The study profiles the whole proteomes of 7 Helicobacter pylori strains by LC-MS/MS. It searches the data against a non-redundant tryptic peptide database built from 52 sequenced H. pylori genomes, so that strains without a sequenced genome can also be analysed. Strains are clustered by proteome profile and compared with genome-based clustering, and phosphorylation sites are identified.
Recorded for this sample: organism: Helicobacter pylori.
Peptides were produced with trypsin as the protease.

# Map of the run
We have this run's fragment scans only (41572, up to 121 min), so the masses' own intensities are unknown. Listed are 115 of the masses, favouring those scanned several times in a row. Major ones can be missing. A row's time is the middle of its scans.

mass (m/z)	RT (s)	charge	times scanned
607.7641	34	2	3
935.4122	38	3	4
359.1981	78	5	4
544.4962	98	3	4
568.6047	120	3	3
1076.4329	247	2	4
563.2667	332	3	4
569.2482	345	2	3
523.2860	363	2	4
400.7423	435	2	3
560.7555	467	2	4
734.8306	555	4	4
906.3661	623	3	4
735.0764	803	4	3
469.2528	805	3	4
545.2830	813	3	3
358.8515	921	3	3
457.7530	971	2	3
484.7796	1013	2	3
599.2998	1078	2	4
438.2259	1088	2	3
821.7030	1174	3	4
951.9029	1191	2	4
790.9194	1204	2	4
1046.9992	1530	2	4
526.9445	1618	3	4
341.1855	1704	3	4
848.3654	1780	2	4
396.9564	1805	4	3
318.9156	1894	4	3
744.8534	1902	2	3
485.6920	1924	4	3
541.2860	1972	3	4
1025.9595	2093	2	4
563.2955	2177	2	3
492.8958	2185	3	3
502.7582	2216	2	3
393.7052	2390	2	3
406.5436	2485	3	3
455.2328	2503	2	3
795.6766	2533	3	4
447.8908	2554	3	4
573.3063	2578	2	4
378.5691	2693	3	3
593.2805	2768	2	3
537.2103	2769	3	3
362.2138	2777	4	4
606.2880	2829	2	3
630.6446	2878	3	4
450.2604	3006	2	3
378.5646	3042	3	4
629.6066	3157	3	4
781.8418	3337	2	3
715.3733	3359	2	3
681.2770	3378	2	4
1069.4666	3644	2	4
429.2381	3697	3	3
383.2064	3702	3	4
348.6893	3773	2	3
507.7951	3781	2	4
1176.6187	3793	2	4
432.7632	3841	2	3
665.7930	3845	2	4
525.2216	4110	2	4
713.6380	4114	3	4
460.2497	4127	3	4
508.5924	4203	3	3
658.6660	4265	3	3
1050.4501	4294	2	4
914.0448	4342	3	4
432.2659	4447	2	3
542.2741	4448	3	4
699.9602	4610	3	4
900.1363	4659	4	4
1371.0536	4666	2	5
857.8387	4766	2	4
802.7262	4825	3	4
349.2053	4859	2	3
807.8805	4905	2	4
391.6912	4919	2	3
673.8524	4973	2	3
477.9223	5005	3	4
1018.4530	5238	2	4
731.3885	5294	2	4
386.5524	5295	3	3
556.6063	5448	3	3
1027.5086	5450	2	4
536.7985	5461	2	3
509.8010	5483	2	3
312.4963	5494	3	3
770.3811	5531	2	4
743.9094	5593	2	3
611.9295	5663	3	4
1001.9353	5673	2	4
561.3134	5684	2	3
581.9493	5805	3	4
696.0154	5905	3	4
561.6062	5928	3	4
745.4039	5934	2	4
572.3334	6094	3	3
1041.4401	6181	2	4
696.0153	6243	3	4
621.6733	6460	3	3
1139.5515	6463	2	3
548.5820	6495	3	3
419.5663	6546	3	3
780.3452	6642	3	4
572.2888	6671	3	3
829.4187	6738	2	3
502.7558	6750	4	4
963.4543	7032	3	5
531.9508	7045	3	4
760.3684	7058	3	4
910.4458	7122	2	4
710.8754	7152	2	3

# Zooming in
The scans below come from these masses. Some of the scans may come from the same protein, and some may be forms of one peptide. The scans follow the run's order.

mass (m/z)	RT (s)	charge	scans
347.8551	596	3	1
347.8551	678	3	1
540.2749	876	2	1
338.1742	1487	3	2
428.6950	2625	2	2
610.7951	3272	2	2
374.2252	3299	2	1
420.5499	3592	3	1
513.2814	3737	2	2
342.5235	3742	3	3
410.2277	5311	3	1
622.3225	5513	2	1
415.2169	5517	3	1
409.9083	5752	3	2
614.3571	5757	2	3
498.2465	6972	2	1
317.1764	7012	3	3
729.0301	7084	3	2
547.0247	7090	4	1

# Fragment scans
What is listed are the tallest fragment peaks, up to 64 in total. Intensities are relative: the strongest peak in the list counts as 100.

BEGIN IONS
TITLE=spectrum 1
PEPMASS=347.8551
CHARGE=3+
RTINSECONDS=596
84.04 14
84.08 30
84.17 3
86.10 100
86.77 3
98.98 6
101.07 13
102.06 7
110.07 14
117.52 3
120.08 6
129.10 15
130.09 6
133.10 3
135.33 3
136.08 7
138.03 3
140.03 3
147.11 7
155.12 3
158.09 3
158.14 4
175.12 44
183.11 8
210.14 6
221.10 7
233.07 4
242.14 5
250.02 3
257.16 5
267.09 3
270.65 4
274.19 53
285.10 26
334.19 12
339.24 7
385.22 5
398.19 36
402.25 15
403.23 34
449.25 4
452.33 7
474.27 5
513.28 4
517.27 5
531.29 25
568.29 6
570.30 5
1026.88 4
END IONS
Peak annotations: y1 (175.12), y2 (274.19), y3 (403.23), y4 (474.27), y5 (531.29), b2 (285.10), b3 (398.19), b5 (568.29), y1-NH3 (158.09), y2-NH3 (257.16), y3-H2O (385.22), y5-H2O (513.28), b2-CH4SO (221.10), b2-H2O (267.09), b3-CH4SO (334.19), imm(E-H2O) (84.04), imm(L/I) (86.10), imm(E) (102.06), imm(H) (110.07)
Rank 1: M[Oxidation]HLLGAEVR 99%

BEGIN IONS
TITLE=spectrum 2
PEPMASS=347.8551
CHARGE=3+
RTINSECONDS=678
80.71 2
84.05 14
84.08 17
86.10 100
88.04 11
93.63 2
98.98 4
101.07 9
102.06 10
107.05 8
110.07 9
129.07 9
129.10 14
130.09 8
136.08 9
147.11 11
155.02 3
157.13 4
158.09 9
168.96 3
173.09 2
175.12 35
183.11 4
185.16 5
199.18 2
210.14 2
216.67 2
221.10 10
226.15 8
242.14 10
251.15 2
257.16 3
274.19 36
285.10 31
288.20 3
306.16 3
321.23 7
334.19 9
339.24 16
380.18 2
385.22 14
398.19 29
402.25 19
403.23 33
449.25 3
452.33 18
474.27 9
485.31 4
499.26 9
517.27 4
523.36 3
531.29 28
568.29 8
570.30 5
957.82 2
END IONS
Same precursor as scan 1. Recurring here: that scan's b2, b3, b5, y1, y2, y3, y4 and y5.
Peak annotations: y1 (175.12), y2 (274.19), y3 (403.23), y4 (474.27), y5 (531.29), b2 (285.10), b3 (398.19), b5 (568.29), y1-NH3 (158.09), y2-NH3 (257.16), y3-H2O (385.22), b2-CH4SO (221.10), b3-CH4SO (334.19), b3-H2O (380.18), internal GA-CO (101.07), internal GA (129.07), internal HL (251.15), imm(E-H2O) (84.05), imm(L/I) (86.10), imm(E) (102.06), imm(H) (110.07)
Rank 1: M[Oxidation]HLLGAEVR 99%
Apparently also in the isolation window: KPIIADGGIR, charge 3, m/z 347.21; its peaks: b2 (226.15), y2 (288.20), b3 (339.24), y4 (402.25), b4 (452.33), y5 (517.27), b5 (523.36)

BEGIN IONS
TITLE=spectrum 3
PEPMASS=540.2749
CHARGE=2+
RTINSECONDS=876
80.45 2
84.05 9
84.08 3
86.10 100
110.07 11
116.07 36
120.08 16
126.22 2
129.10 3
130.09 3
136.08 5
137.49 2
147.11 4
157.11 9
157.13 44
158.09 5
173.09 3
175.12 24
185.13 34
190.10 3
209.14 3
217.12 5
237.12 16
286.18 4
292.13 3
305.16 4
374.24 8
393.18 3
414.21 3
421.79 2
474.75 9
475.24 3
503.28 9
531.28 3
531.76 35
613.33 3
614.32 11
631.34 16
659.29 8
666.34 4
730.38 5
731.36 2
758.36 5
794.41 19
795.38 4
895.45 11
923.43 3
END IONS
Peak annotations: y1 (175.12), y5 (666.34), y6 (795.38), y7 (923.43), b3 (414.21), b5 (659.29), b6 (758.36), y1-H2O (157.11), y1-NH3 (158.09), y2-NH3 (305.16), parent-NH3^2 (531.76), imm(E-H2O) (84.05), imm(F) (120.08)
Rank 1: RQEMNVFR 99%
Apparently also in the isolation window: IATYQENLK, charge 2, m/z 540.29; its peaks: y1 (147.11), b2 (185.13), b3 (286.18), y3 (374.24), y4 (503.28), y6 (794.41), y7 (895.45)

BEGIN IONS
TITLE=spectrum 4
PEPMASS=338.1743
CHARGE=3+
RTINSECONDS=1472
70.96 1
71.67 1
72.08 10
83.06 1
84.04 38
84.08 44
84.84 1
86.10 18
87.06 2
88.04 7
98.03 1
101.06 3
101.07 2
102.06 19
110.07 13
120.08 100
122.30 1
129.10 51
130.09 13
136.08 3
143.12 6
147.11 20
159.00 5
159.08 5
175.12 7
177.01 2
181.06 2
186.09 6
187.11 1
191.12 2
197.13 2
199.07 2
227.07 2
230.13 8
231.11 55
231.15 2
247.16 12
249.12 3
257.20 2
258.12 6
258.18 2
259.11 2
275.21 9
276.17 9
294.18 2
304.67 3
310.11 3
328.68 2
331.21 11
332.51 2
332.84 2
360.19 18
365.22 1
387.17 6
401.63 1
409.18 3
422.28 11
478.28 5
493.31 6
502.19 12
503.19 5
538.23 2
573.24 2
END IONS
Peak annotations: y1 (147.11), y2 (275.21), y3 (422.28), y4 (493.31), y4^2 (247.16), y5^2 (304.67), y1-H2O (129.10), y1-NH3 (130.09), y2-H2O (257.20), y2-NH3 (258.18), y6-H2O^2 (360.19), b2-H2O (258.12), b2-NH3 (259.11), b3-H2O (387.17), b4-H2O (502.19), a1 (101.07), imm(E-H2O) (84.04), imm(K-NH3) (84.08), imm(D) (88.04), imm(E) (102.06), imm(F) (120.08)
Rank 1: QFEDAFKK 99%

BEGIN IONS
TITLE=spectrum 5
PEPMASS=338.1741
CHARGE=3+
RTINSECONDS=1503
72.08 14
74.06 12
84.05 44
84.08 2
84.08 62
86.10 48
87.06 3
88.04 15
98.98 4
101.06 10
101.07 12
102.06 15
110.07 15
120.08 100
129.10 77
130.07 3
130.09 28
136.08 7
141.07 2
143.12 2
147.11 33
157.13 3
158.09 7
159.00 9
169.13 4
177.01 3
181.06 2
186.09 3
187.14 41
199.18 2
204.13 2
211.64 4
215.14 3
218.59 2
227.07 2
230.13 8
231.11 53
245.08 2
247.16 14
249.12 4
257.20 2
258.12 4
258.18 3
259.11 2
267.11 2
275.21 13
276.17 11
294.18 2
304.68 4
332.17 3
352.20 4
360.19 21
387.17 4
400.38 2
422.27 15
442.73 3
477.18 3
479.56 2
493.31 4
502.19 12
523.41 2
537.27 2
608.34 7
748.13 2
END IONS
The same precursor as scan 4. The peaks in common include scan 4's y1, y2, y3, y4, y4^2 and y5^2.
Peak annotations: y1 (147.11), y1^2 (74.06), y2 (275.21), y3 (422.27), y3^2 (211.64), y4 (493.31), y4^2 (247.16), y5 (608.34), y5^2 (304.68), y7^2 (442.73), y1-H2O (129.10), y1-NH3 (130.09), y2-H2O (257.20), y2-NH3 (258.18), y6-H2O^2 (360.19), b2-H2O (258.12), b2-NH3 (259.11), b3-H2O (387.17), b4-H2O (502.19), a1 (101.07), parent-H2O^3 (332.17), imm(E-H2O) (84.05), imm(K-NH3) (84.08), imm(D) (88.04), imm(E) (102.06), imm(F) (120.08)
Rank 1: QFEDAFKK 99%

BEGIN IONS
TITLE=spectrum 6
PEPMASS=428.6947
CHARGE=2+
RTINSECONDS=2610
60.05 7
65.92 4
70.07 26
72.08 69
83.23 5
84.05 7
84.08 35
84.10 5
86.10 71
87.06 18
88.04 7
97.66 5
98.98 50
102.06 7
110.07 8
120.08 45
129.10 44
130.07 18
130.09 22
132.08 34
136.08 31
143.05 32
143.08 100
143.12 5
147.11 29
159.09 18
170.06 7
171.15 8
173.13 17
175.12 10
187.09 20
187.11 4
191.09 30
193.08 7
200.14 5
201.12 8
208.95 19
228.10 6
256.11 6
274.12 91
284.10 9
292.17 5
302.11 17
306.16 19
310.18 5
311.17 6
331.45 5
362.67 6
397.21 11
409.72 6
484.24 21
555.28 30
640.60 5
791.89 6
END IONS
Peak annotations: y1 (147.11), y2 (310.18), y3 (397.21), y4 (484.24), y5 (555.28), b2 (302.11), y1-H2O (129.10), y1-NH3 (130.09), y2-H2O (292.17), b2-H2O (284.10), a1 (88.04), a2 (274.12), imm(S) (60.05), imm(K-NH3) (84.08), imm(Y) (136.08), imm(W) (159.09)
Rank 1: DWASSYK 99%

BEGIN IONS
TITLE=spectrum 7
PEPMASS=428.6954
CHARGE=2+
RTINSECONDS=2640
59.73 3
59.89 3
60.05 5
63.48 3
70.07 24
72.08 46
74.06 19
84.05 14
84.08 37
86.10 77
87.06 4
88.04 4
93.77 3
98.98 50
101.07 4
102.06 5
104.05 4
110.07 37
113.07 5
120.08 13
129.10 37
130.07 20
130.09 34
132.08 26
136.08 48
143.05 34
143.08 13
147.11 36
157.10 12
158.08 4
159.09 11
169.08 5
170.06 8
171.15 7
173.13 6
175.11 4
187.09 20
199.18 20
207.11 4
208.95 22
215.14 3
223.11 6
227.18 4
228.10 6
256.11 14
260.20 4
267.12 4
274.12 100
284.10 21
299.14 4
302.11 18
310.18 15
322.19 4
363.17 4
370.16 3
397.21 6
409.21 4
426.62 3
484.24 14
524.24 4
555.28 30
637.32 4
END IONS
Same precursor as scan 6. Shared peaks include scan 6's b2, y1, y2, y3, y4 and y5.
Peak annotations: y1 (147.11), y2 (310.18), y3 (397.21), y4 (484.24), y5 (555.28), b2 (302.11), y1-H2O (129.10), y1-NH3 (130.09), b2-H2O (284.10), a1 (88.04), a2 (274.12), imm(S) (60.05), imm(K-NH3) (84.08), imm(Y) (136.08), imm(W) (159.09)
Rank 1: DWASSYK 98%

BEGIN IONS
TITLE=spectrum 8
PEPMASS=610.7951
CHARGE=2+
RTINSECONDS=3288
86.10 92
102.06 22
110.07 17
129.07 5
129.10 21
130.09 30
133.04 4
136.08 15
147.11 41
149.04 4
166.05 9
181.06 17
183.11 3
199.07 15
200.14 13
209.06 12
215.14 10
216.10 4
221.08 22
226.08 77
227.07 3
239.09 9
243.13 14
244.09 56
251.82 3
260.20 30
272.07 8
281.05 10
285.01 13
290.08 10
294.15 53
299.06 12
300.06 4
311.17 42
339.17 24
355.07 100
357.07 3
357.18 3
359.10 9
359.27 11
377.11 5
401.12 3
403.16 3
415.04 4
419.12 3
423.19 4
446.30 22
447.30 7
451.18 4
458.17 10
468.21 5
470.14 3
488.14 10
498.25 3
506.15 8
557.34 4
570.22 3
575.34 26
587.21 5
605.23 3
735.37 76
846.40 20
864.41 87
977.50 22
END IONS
Peak annotations: y1 (147.11), y2 (260.20), y3 (359.27), y4 (446.30), y5 (575.34), y6 (735.37), y7 (864.41), y8 (977.50), b2 (244.09), b3 (357.18), y1-H2O (129.10), y1-NH3 (130.09), y5-H2O (557.34), y7-H2O (846.40), b2-H2O (226.08), b2-NH3 (227.07), b3-H2O (339.17), b4-H2O (468.21), a1 (102.06), a2 (216.10), internal IE-CO (215.14), internal IE (243.13), internal EC[Carbamidomethyl]-H2O (272.07), internal EC[Carbamidomethyl] (290.08), internal C[Carbamidomethyl]ES-H2O (359.10), internal C[Carbamidomethyl]ES (377.11), internal IEC[Carbamidomethyl] (403.16), internal EC[Carbamidomethyl]ES (506.15), imm(L/I) (86.10), imm(C(cam)) (133.04)
Rank 1: ENIEC[Carbamidomethyl]ESVLK 99%

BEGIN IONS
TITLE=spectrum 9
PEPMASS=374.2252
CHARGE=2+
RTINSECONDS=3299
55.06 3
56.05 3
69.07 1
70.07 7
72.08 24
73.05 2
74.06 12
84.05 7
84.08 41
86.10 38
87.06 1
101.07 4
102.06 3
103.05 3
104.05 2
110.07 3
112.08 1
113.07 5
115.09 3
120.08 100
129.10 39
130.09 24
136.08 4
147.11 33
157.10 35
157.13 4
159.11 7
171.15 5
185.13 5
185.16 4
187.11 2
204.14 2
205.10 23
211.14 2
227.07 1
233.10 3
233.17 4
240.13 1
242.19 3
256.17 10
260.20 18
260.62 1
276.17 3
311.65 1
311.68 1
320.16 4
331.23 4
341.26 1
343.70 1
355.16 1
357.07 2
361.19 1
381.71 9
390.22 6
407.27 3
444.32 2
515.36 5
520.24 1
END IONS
Peak annotations: y1 (147.11), y2 (260.20), y3 (331.23), y4 (444.32), y5 (515.36), b2 (233.10), y1-H2O (129.10), y1-NH3 (130.09), y2-H2O (242.19), a1 (74.06), a2 (205.10), internal ALA (256.17), imm(K-NH3) (84.08), imm(L/I) (86.10), imm(M) (104.05)
Rank 1: TMALALK 99%

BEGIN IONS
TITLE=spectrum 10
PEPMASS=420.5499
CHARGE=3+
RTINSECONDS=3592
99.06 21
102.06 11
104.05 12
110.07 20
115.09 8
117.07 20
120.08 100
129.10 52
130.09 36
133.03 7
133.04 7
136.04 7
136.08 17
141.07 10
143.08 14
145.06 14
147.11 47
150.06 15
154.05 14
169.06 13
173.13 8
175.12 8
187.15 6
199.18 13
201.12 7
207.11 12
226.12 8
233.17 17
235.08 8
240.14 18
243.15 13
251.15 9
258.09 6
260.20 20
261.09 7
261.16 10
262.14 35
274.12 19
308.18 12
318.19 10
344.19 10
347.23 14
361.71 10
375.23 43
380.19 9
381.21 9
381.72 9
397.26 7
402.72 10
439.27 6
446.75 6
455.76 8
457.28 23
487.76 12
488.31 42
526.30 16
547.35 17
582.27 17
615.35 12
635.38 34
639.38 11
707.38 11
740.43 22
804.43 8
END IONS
Peak annotations: y1 (147.11), y2 (260.20), y3 (397.26), y4 (526.30), y5 (639.38), y6 (740.43), y8^2 (487.76), y1-H2O (129.10), y1-NH3 (130.09), y6-H2O^2 (361.71), y8-CH4SO^2 (455.76), b2-H2O (169.06), a1 (102.06), internal LEH (380.19), imm(M) (104.05), imm(H) (110.07)
Rank 1: EGVSM[Oxidation]TLEHLK 99%
Apparently also in the isolation window: KNTLPC[Carbamidomethyl]SLSIK, charge 3, m/z 420.91; its peaks: b2 (243.15), b3 (344.19), y3 (347.23), b4 (457.28), y5 (547.35), y6 (707.38), y7 (804.43)

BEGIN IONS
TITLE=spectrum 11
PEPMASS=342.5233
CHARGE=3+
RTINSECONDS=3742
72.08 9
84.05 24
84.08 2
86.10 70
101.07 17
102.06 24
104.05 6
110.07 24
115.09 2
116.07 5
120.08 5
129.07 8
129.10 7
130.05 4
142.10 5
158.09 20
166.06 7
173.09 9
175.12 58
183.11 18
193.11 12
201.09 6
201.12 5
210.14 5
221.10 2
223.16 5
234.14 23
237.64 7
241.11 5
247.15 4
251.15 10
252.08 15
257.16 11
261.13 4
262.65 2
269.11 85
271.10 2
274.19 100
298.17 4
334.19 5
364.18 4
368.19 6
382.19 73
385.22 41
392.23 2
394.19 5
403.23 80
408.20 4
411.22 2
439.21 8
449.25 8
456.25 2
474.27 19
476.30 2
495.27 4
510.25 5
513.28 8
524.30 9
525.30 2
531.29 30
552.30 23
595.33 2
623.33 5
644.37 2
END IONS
Against scan 1, this peptide measures about 16.00 Da lighter. Recurring here: that scan's y1, y2, y3, y4 and y5. Moved by the same mass: scan 1's b2 to 269.11, b3 to 382.19, b5 to 552.30.
Peak annotations: y1 (175.12), y2 (274.19), y3 (403.23), y4 (474.27), y4^2 (237.64), y5 (531.29), y6 (644.37), b2 (269.11), b3 (382.19), b4 (495.27), b5 (552.30), b6 (623.33), y1-NH3 (158.09), y2-NH3 (257.16), y3-H2O (385.22), y3-H2O^2 (193.11), y4-H2O (456.25), y5-H2O (513.28), b3-H2O (364.18), a2 (241.11), a5 (524.30), a6 (595.33), internal GA-CO (101.07), internal GA (129.07), internal AE-CO (173.09), internal AE (201.09), internal HL-CO (223.16), internal HL (251.15), imm(V) (72.08), imm(E-H2O) (84.05), imm(L/I) (86.10), imm(E) (102.06), imm(M) (104.05), imm(H) (110.07)
Rank 1: MHLLGAEVR 99%

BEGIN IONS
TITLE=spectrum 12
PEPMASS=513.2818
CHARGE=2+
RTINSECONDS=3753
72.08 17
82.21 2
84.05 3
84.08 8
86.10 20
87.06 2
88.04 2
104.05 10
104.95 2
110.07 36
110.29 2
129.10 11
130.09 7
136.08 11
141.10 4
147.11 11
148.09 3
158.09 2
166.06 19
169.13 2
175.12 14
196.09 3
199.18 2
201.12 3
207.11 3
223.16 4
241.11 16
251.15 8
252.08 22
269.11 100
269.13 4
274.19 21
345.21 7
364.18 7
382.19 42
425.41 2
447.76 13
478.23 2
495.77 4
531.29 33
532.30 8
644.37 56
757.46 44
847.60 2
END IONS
Same neutral mass as scan 11, in a different charge state and at about the same time. Recurring here: that scan's b2, b3, y1, y2, y5 and y6.
Peak annotations: y1 (175.12), y2 (274.19), y5 (531.29), y6 (644.37), y7 (757.46), y8^2 (447.76), b2 (269.11), b3 (382.19), y1-NH3 (158.09), b3-H2O (364.18), a2 (241.11), internal HL-CO (223.16), internal HL (251.15), imm(V) (72.08), imm(E-H2O) (84.05), imm(L/I) (86.10), imm(M) (104.05), imm(H) (110.07)
Rank 1: MHLLGAEVR 99%

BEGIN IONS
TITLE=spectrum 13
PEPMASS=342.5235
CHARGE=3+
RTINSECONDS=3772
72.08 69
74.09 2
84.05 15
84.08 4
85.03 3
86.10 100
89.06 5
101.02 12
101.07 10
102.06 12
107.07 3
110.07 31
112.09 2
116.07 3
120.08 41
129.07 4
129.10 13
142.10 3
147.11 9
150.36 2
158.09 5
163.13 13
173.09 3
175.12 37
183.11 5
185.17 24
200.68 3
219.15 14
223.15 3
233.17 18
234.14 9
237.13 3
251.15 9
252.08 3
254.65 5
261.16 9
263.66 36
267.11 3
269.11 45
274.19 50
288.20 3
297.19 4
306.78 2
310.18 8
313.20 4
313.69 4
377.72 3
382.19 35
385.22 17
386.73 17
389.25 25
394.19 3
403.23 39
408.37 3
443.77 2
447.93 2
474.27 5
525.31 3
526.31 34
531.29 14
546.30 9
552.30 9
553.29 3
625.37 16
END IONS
Same neutral mass as scan 12, in a different charge state and at about the same time. The peaks in common include scan 12's b2, b3, y1, y2 and y5.
Peak annotations: y1 (175.12), y2 (274.19), y3 (403.23), y4 (474.27), y5 (531.29), b2 (269.11), b3 (382.19), b5 (552.30), y1-NH3 (158.09), y3-H2O (385.22), internal GA-CO (101.07), internal GA (129.07), internal HL-CO (223.15), internal HL (251.15), imm(V) (72.08), imm(E-H2O) (84.05), imm(L/I) (86.10), imm(E) (102.06), imm(H) (110.07), imm(R-NH3) (112.09)
Rank 1: MHLLGAEVR 99%

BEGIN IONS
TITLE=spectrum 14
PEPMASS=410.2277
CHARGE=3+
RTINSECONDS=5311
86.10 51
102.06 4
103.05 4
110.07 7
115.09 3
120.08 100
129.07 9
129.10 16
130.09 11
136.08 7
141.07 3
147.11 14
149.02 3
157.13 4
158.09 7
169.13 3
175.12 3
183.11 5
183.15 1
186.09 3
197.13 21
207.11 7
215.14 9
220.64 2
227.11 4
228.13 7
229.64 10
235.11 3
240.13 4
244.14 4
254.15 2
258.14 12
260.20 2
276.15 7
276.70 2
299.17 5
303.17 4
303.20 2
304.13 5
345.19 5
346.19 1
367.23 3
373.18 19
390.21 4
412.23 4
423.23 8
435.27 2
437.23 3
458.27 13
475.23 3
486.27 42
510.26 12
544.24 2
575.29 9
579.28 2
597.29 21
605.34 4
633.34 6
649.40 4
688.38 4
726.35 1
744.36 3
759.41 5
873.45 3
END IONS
Peak annotations: y1 (147.11), y3 (412.23), y4 (575.29), y5 (688.38), y6 (759.41), y7 (873.45), y7^2 (437.23), y1-H2O (129.10), y1-NH3 (130.09), y2-NH3 (258.14), a1 (102.06), a2 (215.14), internal LNA (299.17), imm(L/I) (86.10), imm(H) (110.07), imm(Y) (136.08)
Rank 1: EILNALYHQK 99%

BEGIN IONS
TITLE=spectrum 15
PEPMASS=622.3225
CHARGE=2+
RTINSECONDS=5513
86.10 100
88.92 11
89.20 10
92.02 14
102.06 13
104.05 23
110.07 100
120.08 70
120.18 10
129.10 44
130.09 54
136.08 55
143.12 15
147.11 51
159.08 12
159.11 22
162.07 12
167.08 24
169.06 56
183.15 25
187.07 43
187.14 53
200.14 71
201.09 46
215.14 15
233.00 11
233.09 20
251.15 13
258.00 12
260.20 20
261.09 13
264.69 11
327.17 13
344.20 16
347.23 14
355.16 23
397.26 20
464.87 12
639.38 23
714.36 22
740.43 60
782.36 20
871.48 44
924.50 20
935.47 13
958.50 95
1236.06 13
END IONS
Compared with scan 10, the neutral mass is about 16.00 Da lighter. Shared peaks include scan 10's y1, y2, y3, y5 and y6.
Peak annotations: y1 (147.11), y2 (260.20), y3 (397.26), y5 (639.38), y6 (740.43), y7 (871.48), y8 (958.50), b2 (187.07), y1-H2O (129.10), y1-NH3 (130.09), b2-H2O (169.06), b4-H2O (355.16), a1 (102.06), a2 (159.08), internal TL-CO (187.14), internal TL (215.14), internal MT (233.09), internal HL (251.15), imm(L/I) (86.10), imm(M) (104.05), imm(H) (110.07)
Rank 1: EGVSMTLEHLK 99%

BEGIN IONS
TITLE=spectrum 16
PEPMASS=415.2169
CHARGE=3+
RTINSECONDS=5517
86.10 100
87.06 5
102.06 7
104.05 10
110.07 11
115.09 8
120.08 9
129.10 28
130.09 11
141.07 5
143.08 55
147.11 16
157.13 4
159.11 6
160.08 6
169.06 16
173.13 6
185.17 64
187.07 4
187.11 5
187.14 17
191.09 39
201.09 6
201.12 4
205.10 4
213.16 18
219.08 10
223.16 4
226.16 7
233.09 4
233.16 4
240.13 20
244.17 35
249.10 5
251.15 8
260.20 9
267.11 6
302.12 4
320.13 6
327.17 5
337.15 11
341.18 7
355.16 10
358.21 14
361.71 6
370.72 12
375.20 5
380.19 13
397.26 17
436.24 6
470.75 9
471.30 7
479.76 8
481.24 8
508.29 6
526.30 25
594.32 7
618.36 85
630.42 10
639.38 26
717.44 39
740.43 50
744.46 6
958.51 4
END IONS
Same neutral mass as scan 15, in a different charge state and at about the same time. The peaks in common include that scan's b2, y1, y2, y3, y5, y6 and y8.
Peak annotations: y1 (147.11), y2 (260.20), y3 (397.26), y4 (526.30), y5 (639.38), y6 (740.43), y6^2 (370.72), y7^2 (436.24), y8 (958.51), y8^2 (479.76), b2 (187.07), y1-H2O (129.10), y1-NH3 (130.09), y4-H2O (508.29), y6-H2O^2 (361.71), y8-H2O^2 (470.75), b2-H2O (169.06), b4-H2O (355.16), a1 (102.06), internal SMT-H2O (302.12), internal SMT (320.13), internal LEH (380.19), internal TLEH (481.24), imm(L/I) (86.10), imm(M) (104.05), imm(H) (110.07)
Rank 1: EGVSMTLEHLK 99%

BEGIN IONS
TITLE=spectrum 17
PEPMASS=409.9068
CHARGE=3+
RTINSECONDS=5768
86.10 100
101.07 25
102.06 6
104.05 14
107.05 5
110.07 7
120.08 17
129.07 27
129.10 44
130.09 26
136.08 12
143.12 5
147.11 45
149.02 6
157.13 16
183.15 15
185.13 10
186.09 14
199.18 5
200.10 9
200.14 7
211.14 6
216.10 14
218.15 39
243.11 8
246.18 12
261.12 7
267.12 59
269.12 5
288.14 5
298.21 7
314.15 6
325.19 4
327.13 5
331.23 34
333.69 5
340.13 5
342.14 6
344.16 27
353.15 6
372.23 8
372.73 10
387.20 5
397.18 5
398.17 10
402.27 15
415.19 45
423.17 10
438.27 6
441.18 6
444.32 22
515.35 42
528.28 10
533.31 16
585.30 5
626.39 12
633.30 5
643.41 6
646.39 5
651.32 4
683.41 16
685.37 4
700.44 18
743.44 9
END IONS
Peak annotations: y1 (147.11), y2 (218.15), y3 (331.23), y4 (444.32), y5 (515.35), y6 (643.41), y7 (700.44), b2 (216.10), b3 (344.16), b4 (415.19), b5 (528.28), b6 (585.30), y1-H2O (129.10), y1-NH3 (130.09), y2-H2O (200.14), y6-NH3 (626.39), y7-NH3 (683.41), b3-NH3 (327.13), b4-H2O (397.18), b4-NH3 (398.17), a4 (387.20), internal AL-CO (157.13), internal AL (185.13), internal GQ (186.09), internal QA (200.10), internal NQ (243.11), internal ALL (298.21), internal NQA (314.15), imm(L/I) (86.10), imm(Q) (101.07)
Rank 1: TNQALGQALLAK 55% or TNQALGQAILAK 40%

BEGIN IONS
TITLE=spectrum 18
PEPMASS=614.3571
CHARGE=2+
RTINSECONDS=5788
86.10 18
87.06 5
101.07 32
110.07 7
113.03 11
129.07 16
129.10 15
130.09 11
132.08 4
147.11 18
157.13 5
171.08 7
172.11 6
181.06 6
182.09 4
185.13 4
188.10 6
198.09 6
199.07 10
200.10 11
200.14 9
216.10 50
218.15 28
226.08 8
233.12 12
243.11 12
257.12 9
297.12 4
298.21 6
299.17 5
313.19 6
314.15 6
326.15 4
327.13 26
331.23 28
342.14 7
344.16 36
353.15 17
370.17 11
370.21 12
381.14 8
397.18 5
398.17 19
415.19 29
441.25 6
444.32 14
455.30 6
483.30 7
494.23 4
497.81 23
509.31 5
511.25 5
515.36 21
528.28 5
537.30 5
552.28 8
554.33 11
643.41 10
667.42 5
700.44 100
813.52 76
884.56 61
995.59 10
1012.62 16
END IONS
Peak annotations: y1 (147.11), y2 (218.15), y3 (331.23), y4 (444.32), y5 (515.36), y6 (643.41), y7 (700.44), y8 (813.52), y9 (884.56), y10 (1012.62), b2 (216.10), b3 (344.16), b4 (415.19), b5 (528.28), y1-H2O (129.10), y1-NH3 (130.09), y2-H2O (200.14), y10-NH3 (995.59), b2-H2O (198.09), b2-NH3 (199.07), b3-H2O (326.15), b3-NH3 (327.13), b4-H2O (397.18), b4-NH3 (398.17), b5-NH3 (511.25), a2 (188.10), internal AL-CO (157.13), internal QA-CO (172.11), internal AL (185.13), internal QA (200.10), internal NQ (243.11), internal GQA (257.12), internal ALL (298.21), internal LGQ (299.17), internal QAL (313.19), internal NQA (314.15), internal QALG (370.21), imm(L/I) (86.10), imm(N) (87.06), imm(Q) (101.07)
Rank 1: TNQALGQALLAK 55% or TNQALGQAILAK 40%

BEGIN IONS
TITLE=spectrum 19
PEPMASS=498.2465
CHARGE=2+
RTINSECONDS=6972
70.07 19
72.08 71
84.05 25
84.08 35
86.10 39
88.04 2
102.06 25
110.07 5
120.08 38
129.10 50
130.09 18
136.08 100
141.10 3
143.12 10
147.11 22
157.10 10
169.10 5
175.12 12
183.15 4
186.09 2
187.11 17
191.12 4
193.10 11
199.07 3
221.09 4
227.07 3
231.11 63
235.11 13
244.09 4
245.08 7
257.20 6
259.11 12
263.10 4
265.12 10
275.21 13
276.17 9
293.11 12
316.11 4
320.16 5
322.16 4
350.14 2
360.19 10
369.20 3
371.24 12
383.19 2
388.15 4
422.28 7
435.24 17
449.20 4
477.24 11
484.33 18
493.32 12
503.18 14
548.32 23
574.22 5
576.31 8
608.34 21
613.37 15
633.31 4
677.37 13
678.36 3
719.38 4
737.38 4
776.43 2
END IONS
Relative to scan 5, this peptide measures about 17.02 Da lighter. Recurring here: that scan's y1, y2, y3, y4 and y5.
Peak annotations: y1 (147.11), y2 (275.21), y3 (422.28), y4 (493.32), y5 (608.34), y6 (737.38), y6^2 (369.20), b2 (259.11), b3 (388.15), b4 (503.18), b5 (574.22), y1-H2O (129.10), y1-NH3 (130.09), y2-H2O (257.20), y6-H2O (719.38), y6-H2O^2 (360.19), a1 (84.05), a2 (231.11), internal EDA (316.11), imm(K-NH3) (84.08), imm(D) (88.04), imm(E) (102.06), imm(F) (120.08)
Rank 1: [Gln->pyro-Glu]-QFEDAFKK 99%
Apparently also in the isolation window: VGYEIIM[Oxidation]R, charge 2, m/z 498.76; its peaks: b2 (157.10), y1 (175.12), b3 (320.16), y2 (322.16), y3 (435.24), b4 (449.20), y4 (548.32), y5 (677.37)

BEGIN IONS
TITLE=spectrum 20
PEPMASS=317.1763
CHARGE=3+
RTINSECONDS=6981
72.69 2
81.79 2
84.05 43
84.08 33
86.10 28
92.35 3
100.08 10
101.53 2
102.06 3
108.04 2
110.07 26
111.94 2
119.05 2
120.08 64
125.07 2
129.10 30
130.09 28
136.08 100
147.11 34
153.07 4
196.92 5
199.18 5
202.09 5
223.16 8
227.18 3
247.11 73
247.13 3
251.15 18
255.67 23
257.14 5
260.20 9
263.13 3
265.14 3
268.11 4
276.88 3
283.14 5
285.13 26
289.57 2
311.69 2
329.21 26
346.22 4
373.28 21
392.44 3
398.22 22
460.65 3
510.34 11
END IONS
Peak annotations: y1 (147.11), y2 (260.20), y3 (373.28), y4 (510.34), y4^2 (255.67), y5^2 (329.21), y1-H2O (129.10), y1-NH3 (130.09), a1 (102.06), internal LL-CO (199.18), internal HL-CO (223.16), internal LL (227.18), internal HL (251.15), internal FH-CO (257.14), internal FH (285.13), internal FHL (398.22), imm(E-H2O) (84.05), imm(K-NH3) (84.08), imm(L/I) (86.10), imm(H) (110.07), imm(F) (120.08), imm(Y) (136.08)
Rank 1: EYFHLLK 99%

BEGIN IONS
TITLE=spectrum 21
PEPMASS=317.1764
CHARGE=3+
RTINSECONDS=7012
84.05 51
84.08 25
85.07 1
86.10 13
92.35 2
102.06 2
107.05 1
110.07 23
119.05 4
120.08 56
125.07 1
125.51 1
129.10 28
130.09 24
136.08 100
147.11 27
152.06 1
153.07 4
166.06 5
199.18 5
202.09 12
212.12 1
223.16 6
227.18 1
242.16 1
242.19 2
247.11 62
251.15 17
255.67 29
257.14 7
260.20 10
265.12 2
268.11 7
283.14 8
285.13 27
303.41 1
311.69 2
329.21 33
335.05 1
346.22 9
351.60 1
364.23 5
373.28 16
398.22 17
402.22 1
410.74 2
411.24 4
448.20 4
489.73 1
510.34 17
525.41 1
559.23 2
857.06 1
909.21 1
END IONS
Same precursor as scan 20. Recurring here: scan 20's y1, y2, y3, y4, y4^2 and y5^2.
Peak annotations: y1 (147.11), y2 (260.20), y3 (373.28), y4 (510.34), y4^2 (255.67), y5^2 (329.21), y6^2 (410.74), y1-H2O (129.10), y1-NH3 (130.09), y2-H2O (242.19), y6-NH3^2 (402.22), b4-H2O (559.23), a1 (102.06), a2 (265.12), internal LL-CO (199.18), internal HL-CO (223.16), internal LL (227.18), internal HL (251.15), internal FH-CO (257.14), internal FH (285.13), internal HLL (364.23), internal FHL (398.22), internal YFH (448.20), imm(E-H2O) (84.05), imm(K-NH3) (84.08), imm(L/I) (86.10), imm(H) (110.07), imm(F) (120.08), imm(Y) (136.08)
Rank 1: EYFHLLK 99%

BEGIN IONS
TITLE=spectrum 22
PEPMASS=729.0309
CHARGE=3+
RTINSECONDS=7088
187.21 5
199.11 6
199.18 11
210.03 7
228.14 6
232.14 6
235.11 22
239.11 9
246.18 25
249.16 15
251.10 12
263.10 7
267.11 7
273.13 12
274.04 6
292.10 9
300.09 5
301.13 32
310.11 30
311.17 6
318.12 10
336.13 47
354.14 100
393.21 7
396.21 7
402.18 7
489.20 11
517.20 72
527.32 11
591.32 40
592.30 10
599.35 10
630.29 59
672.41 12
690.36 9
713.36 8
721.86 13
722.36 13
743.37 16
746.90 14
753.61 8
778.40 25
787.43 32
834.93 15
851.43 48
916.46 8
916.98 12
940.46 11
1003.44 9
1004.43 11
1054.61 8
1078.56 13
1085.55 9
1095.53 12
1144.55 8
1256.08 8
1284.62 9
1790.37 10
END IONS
Peak annotations: y2 (246.18), y3 (393.21), y5 (591.32), y7 (851.43), y9 (1085.55), y12 (1284.62), y14^2 (721.86), y15^2 (778.40), y16^2 (834.93), y17^2 (916.46), b3 (354.14), b4 (517.20), b5 (630.29), b6 (743.37), y5-CH4SO (527.32), y7-CH4SO (787.43), y14-NH3^2 (713.36), b3-H2O (336.13), internal PT (199.11), internal TH (239.11), internal HY-CO (273.13), internal HY (301.13), internal THY (402.18), y14^2 isotope (722.36)
Rank 1: DTHYLLGTAAGPHPYPTM[Oxidation]VK 99%

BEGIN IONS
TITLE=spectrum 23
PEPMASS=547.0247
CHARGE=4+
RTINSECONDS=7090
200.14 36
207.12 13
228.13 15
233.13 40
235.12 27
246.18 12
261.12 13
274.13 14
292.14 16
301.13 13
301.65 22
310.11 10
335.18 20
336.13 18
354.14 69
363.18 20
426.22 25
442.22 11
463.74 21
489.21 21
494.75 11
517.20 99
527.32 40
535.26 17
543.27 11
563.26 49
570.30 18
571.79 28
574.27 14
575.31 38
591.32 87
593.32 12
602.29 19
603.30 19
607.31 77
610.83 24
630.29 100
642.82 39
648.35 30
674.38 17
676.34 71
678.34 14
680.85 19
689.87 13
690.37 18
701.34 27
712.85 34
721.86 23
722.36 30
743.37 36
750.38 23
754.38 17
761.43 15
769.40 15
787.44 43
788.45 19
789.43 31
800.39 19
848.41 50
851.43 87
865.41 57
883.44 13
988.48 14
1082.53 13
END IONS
The same neutral mass as scan 22, at another charge and at about the same time. Recurring here: scan 22's b3, b4, b5, b6, y2, y5, y7 and y14^2.
Peak annotations: y2 (246.18), y5 (591.32), y6 (754.38), y7 (851.43), y7^2 (426.22), y8^2 (494.75), y9^2 (543.27), y10^2 (571.79), y11^2 (607.31), y12^2 (642.82), y14^2 (721.86), b3 (354.14), b4 (517.20), b5 (630.29), b6 (743.37), b7 (800.39), y5-CH4SO (527.32), y7-CH4SO (787.44), y11-CH4SO^2 (575.31), y12-CH4SO^2 (610.83), y14-H2O^2 (712.85), y15-H2O^2 (769.40), b3-H2O (336.13), b8-H2O (883.44), b8-H2O^2 (442.22), b11-H2O (1082.53), a4 (489.21), a5 (602.29), internal PH-CO (207.12), internal PY-CO (233.13), internal PH (235.12), internal PY (261.12), internal GPH (292.14), internal HY (301.13), internal AGPH (363.18), y14^2 isotope (722.36)
Rank 1: DTHYLLGTAAGPHPYPTM[Oxidation]VK 99%
Apparently also in the isolation window: REGGYLIFMNTHAK, charge 3, m/z 546.28; its peaks: b5 (563.26), y5 (570.30), b6 (676.34), y6 (701.34), y7 (848.41)

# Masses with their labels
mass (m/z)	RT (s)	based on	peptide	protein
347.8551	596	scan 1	M[Oxidation]HLLGAEVR	trpB
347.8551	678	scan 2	M[Oxidation]HLLGAEVR	trpB
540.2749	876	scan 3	RQEMNVFR	trpB
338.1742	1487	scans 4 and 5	QFEDAFKK	HP_0031
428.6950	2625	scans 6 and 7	DWASSYK	trpB
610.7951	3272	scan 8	ENIEC[Carbamidomethyl]ESVLK	HP_0031
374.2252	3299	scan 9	TMALALK	trpD
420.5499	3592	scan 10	EGVSM[Oxidation]TLEHLK	trpD
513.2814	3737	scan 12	MHLLGAEVR	trpB
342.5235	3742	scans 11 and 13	MHLLGAEVR	trpB
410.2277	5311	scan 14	EILNALYHQK	trpD
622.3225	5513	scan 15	EGVSMTLEHLK	trpD
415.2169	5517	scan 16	EGVSMTLEHLK	trpD
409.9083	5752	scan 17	TNQALGQALLAK (I or L uncertain)	trpB
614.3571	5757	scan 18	TNQALGQALLAK (I or L uncertain)	trpB
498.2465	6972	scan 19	[Gln->pyro-Glu]-QFEDAFKK	HP_0031
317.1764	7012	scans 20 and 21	EYFHLLK	a variant or close relative of trpB
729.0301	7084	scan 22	DTHYLLGTAAGPHPYPTM[Oxidation]VK	trpB
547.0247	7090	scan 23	DTHYLLGTAAGPHPYPTM[Oxidation]VK	trpB

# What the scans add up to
- Scans 1, 2, 3, 6, 7, 11, 12, 13, 17, 18, 20, 21, 22 and 23: 6 peptides of Tryptophan synthase beta chain (trpB, P56142) or of its close relatives.
- Scans 4, 5, 8 and 19: 2 peptides of Universal stress protein HP_0031 (HP_0031, P64649). These scans cover residues 69-86 of its 137 residues.
- Scans 9, 10, 14, 15 and 16: 3 peptides of Anthranilate phosphoribosyltransferase (trpD, P56737). These scans cover residues 3-12, 201-207 and 308-318 of its 335 residues.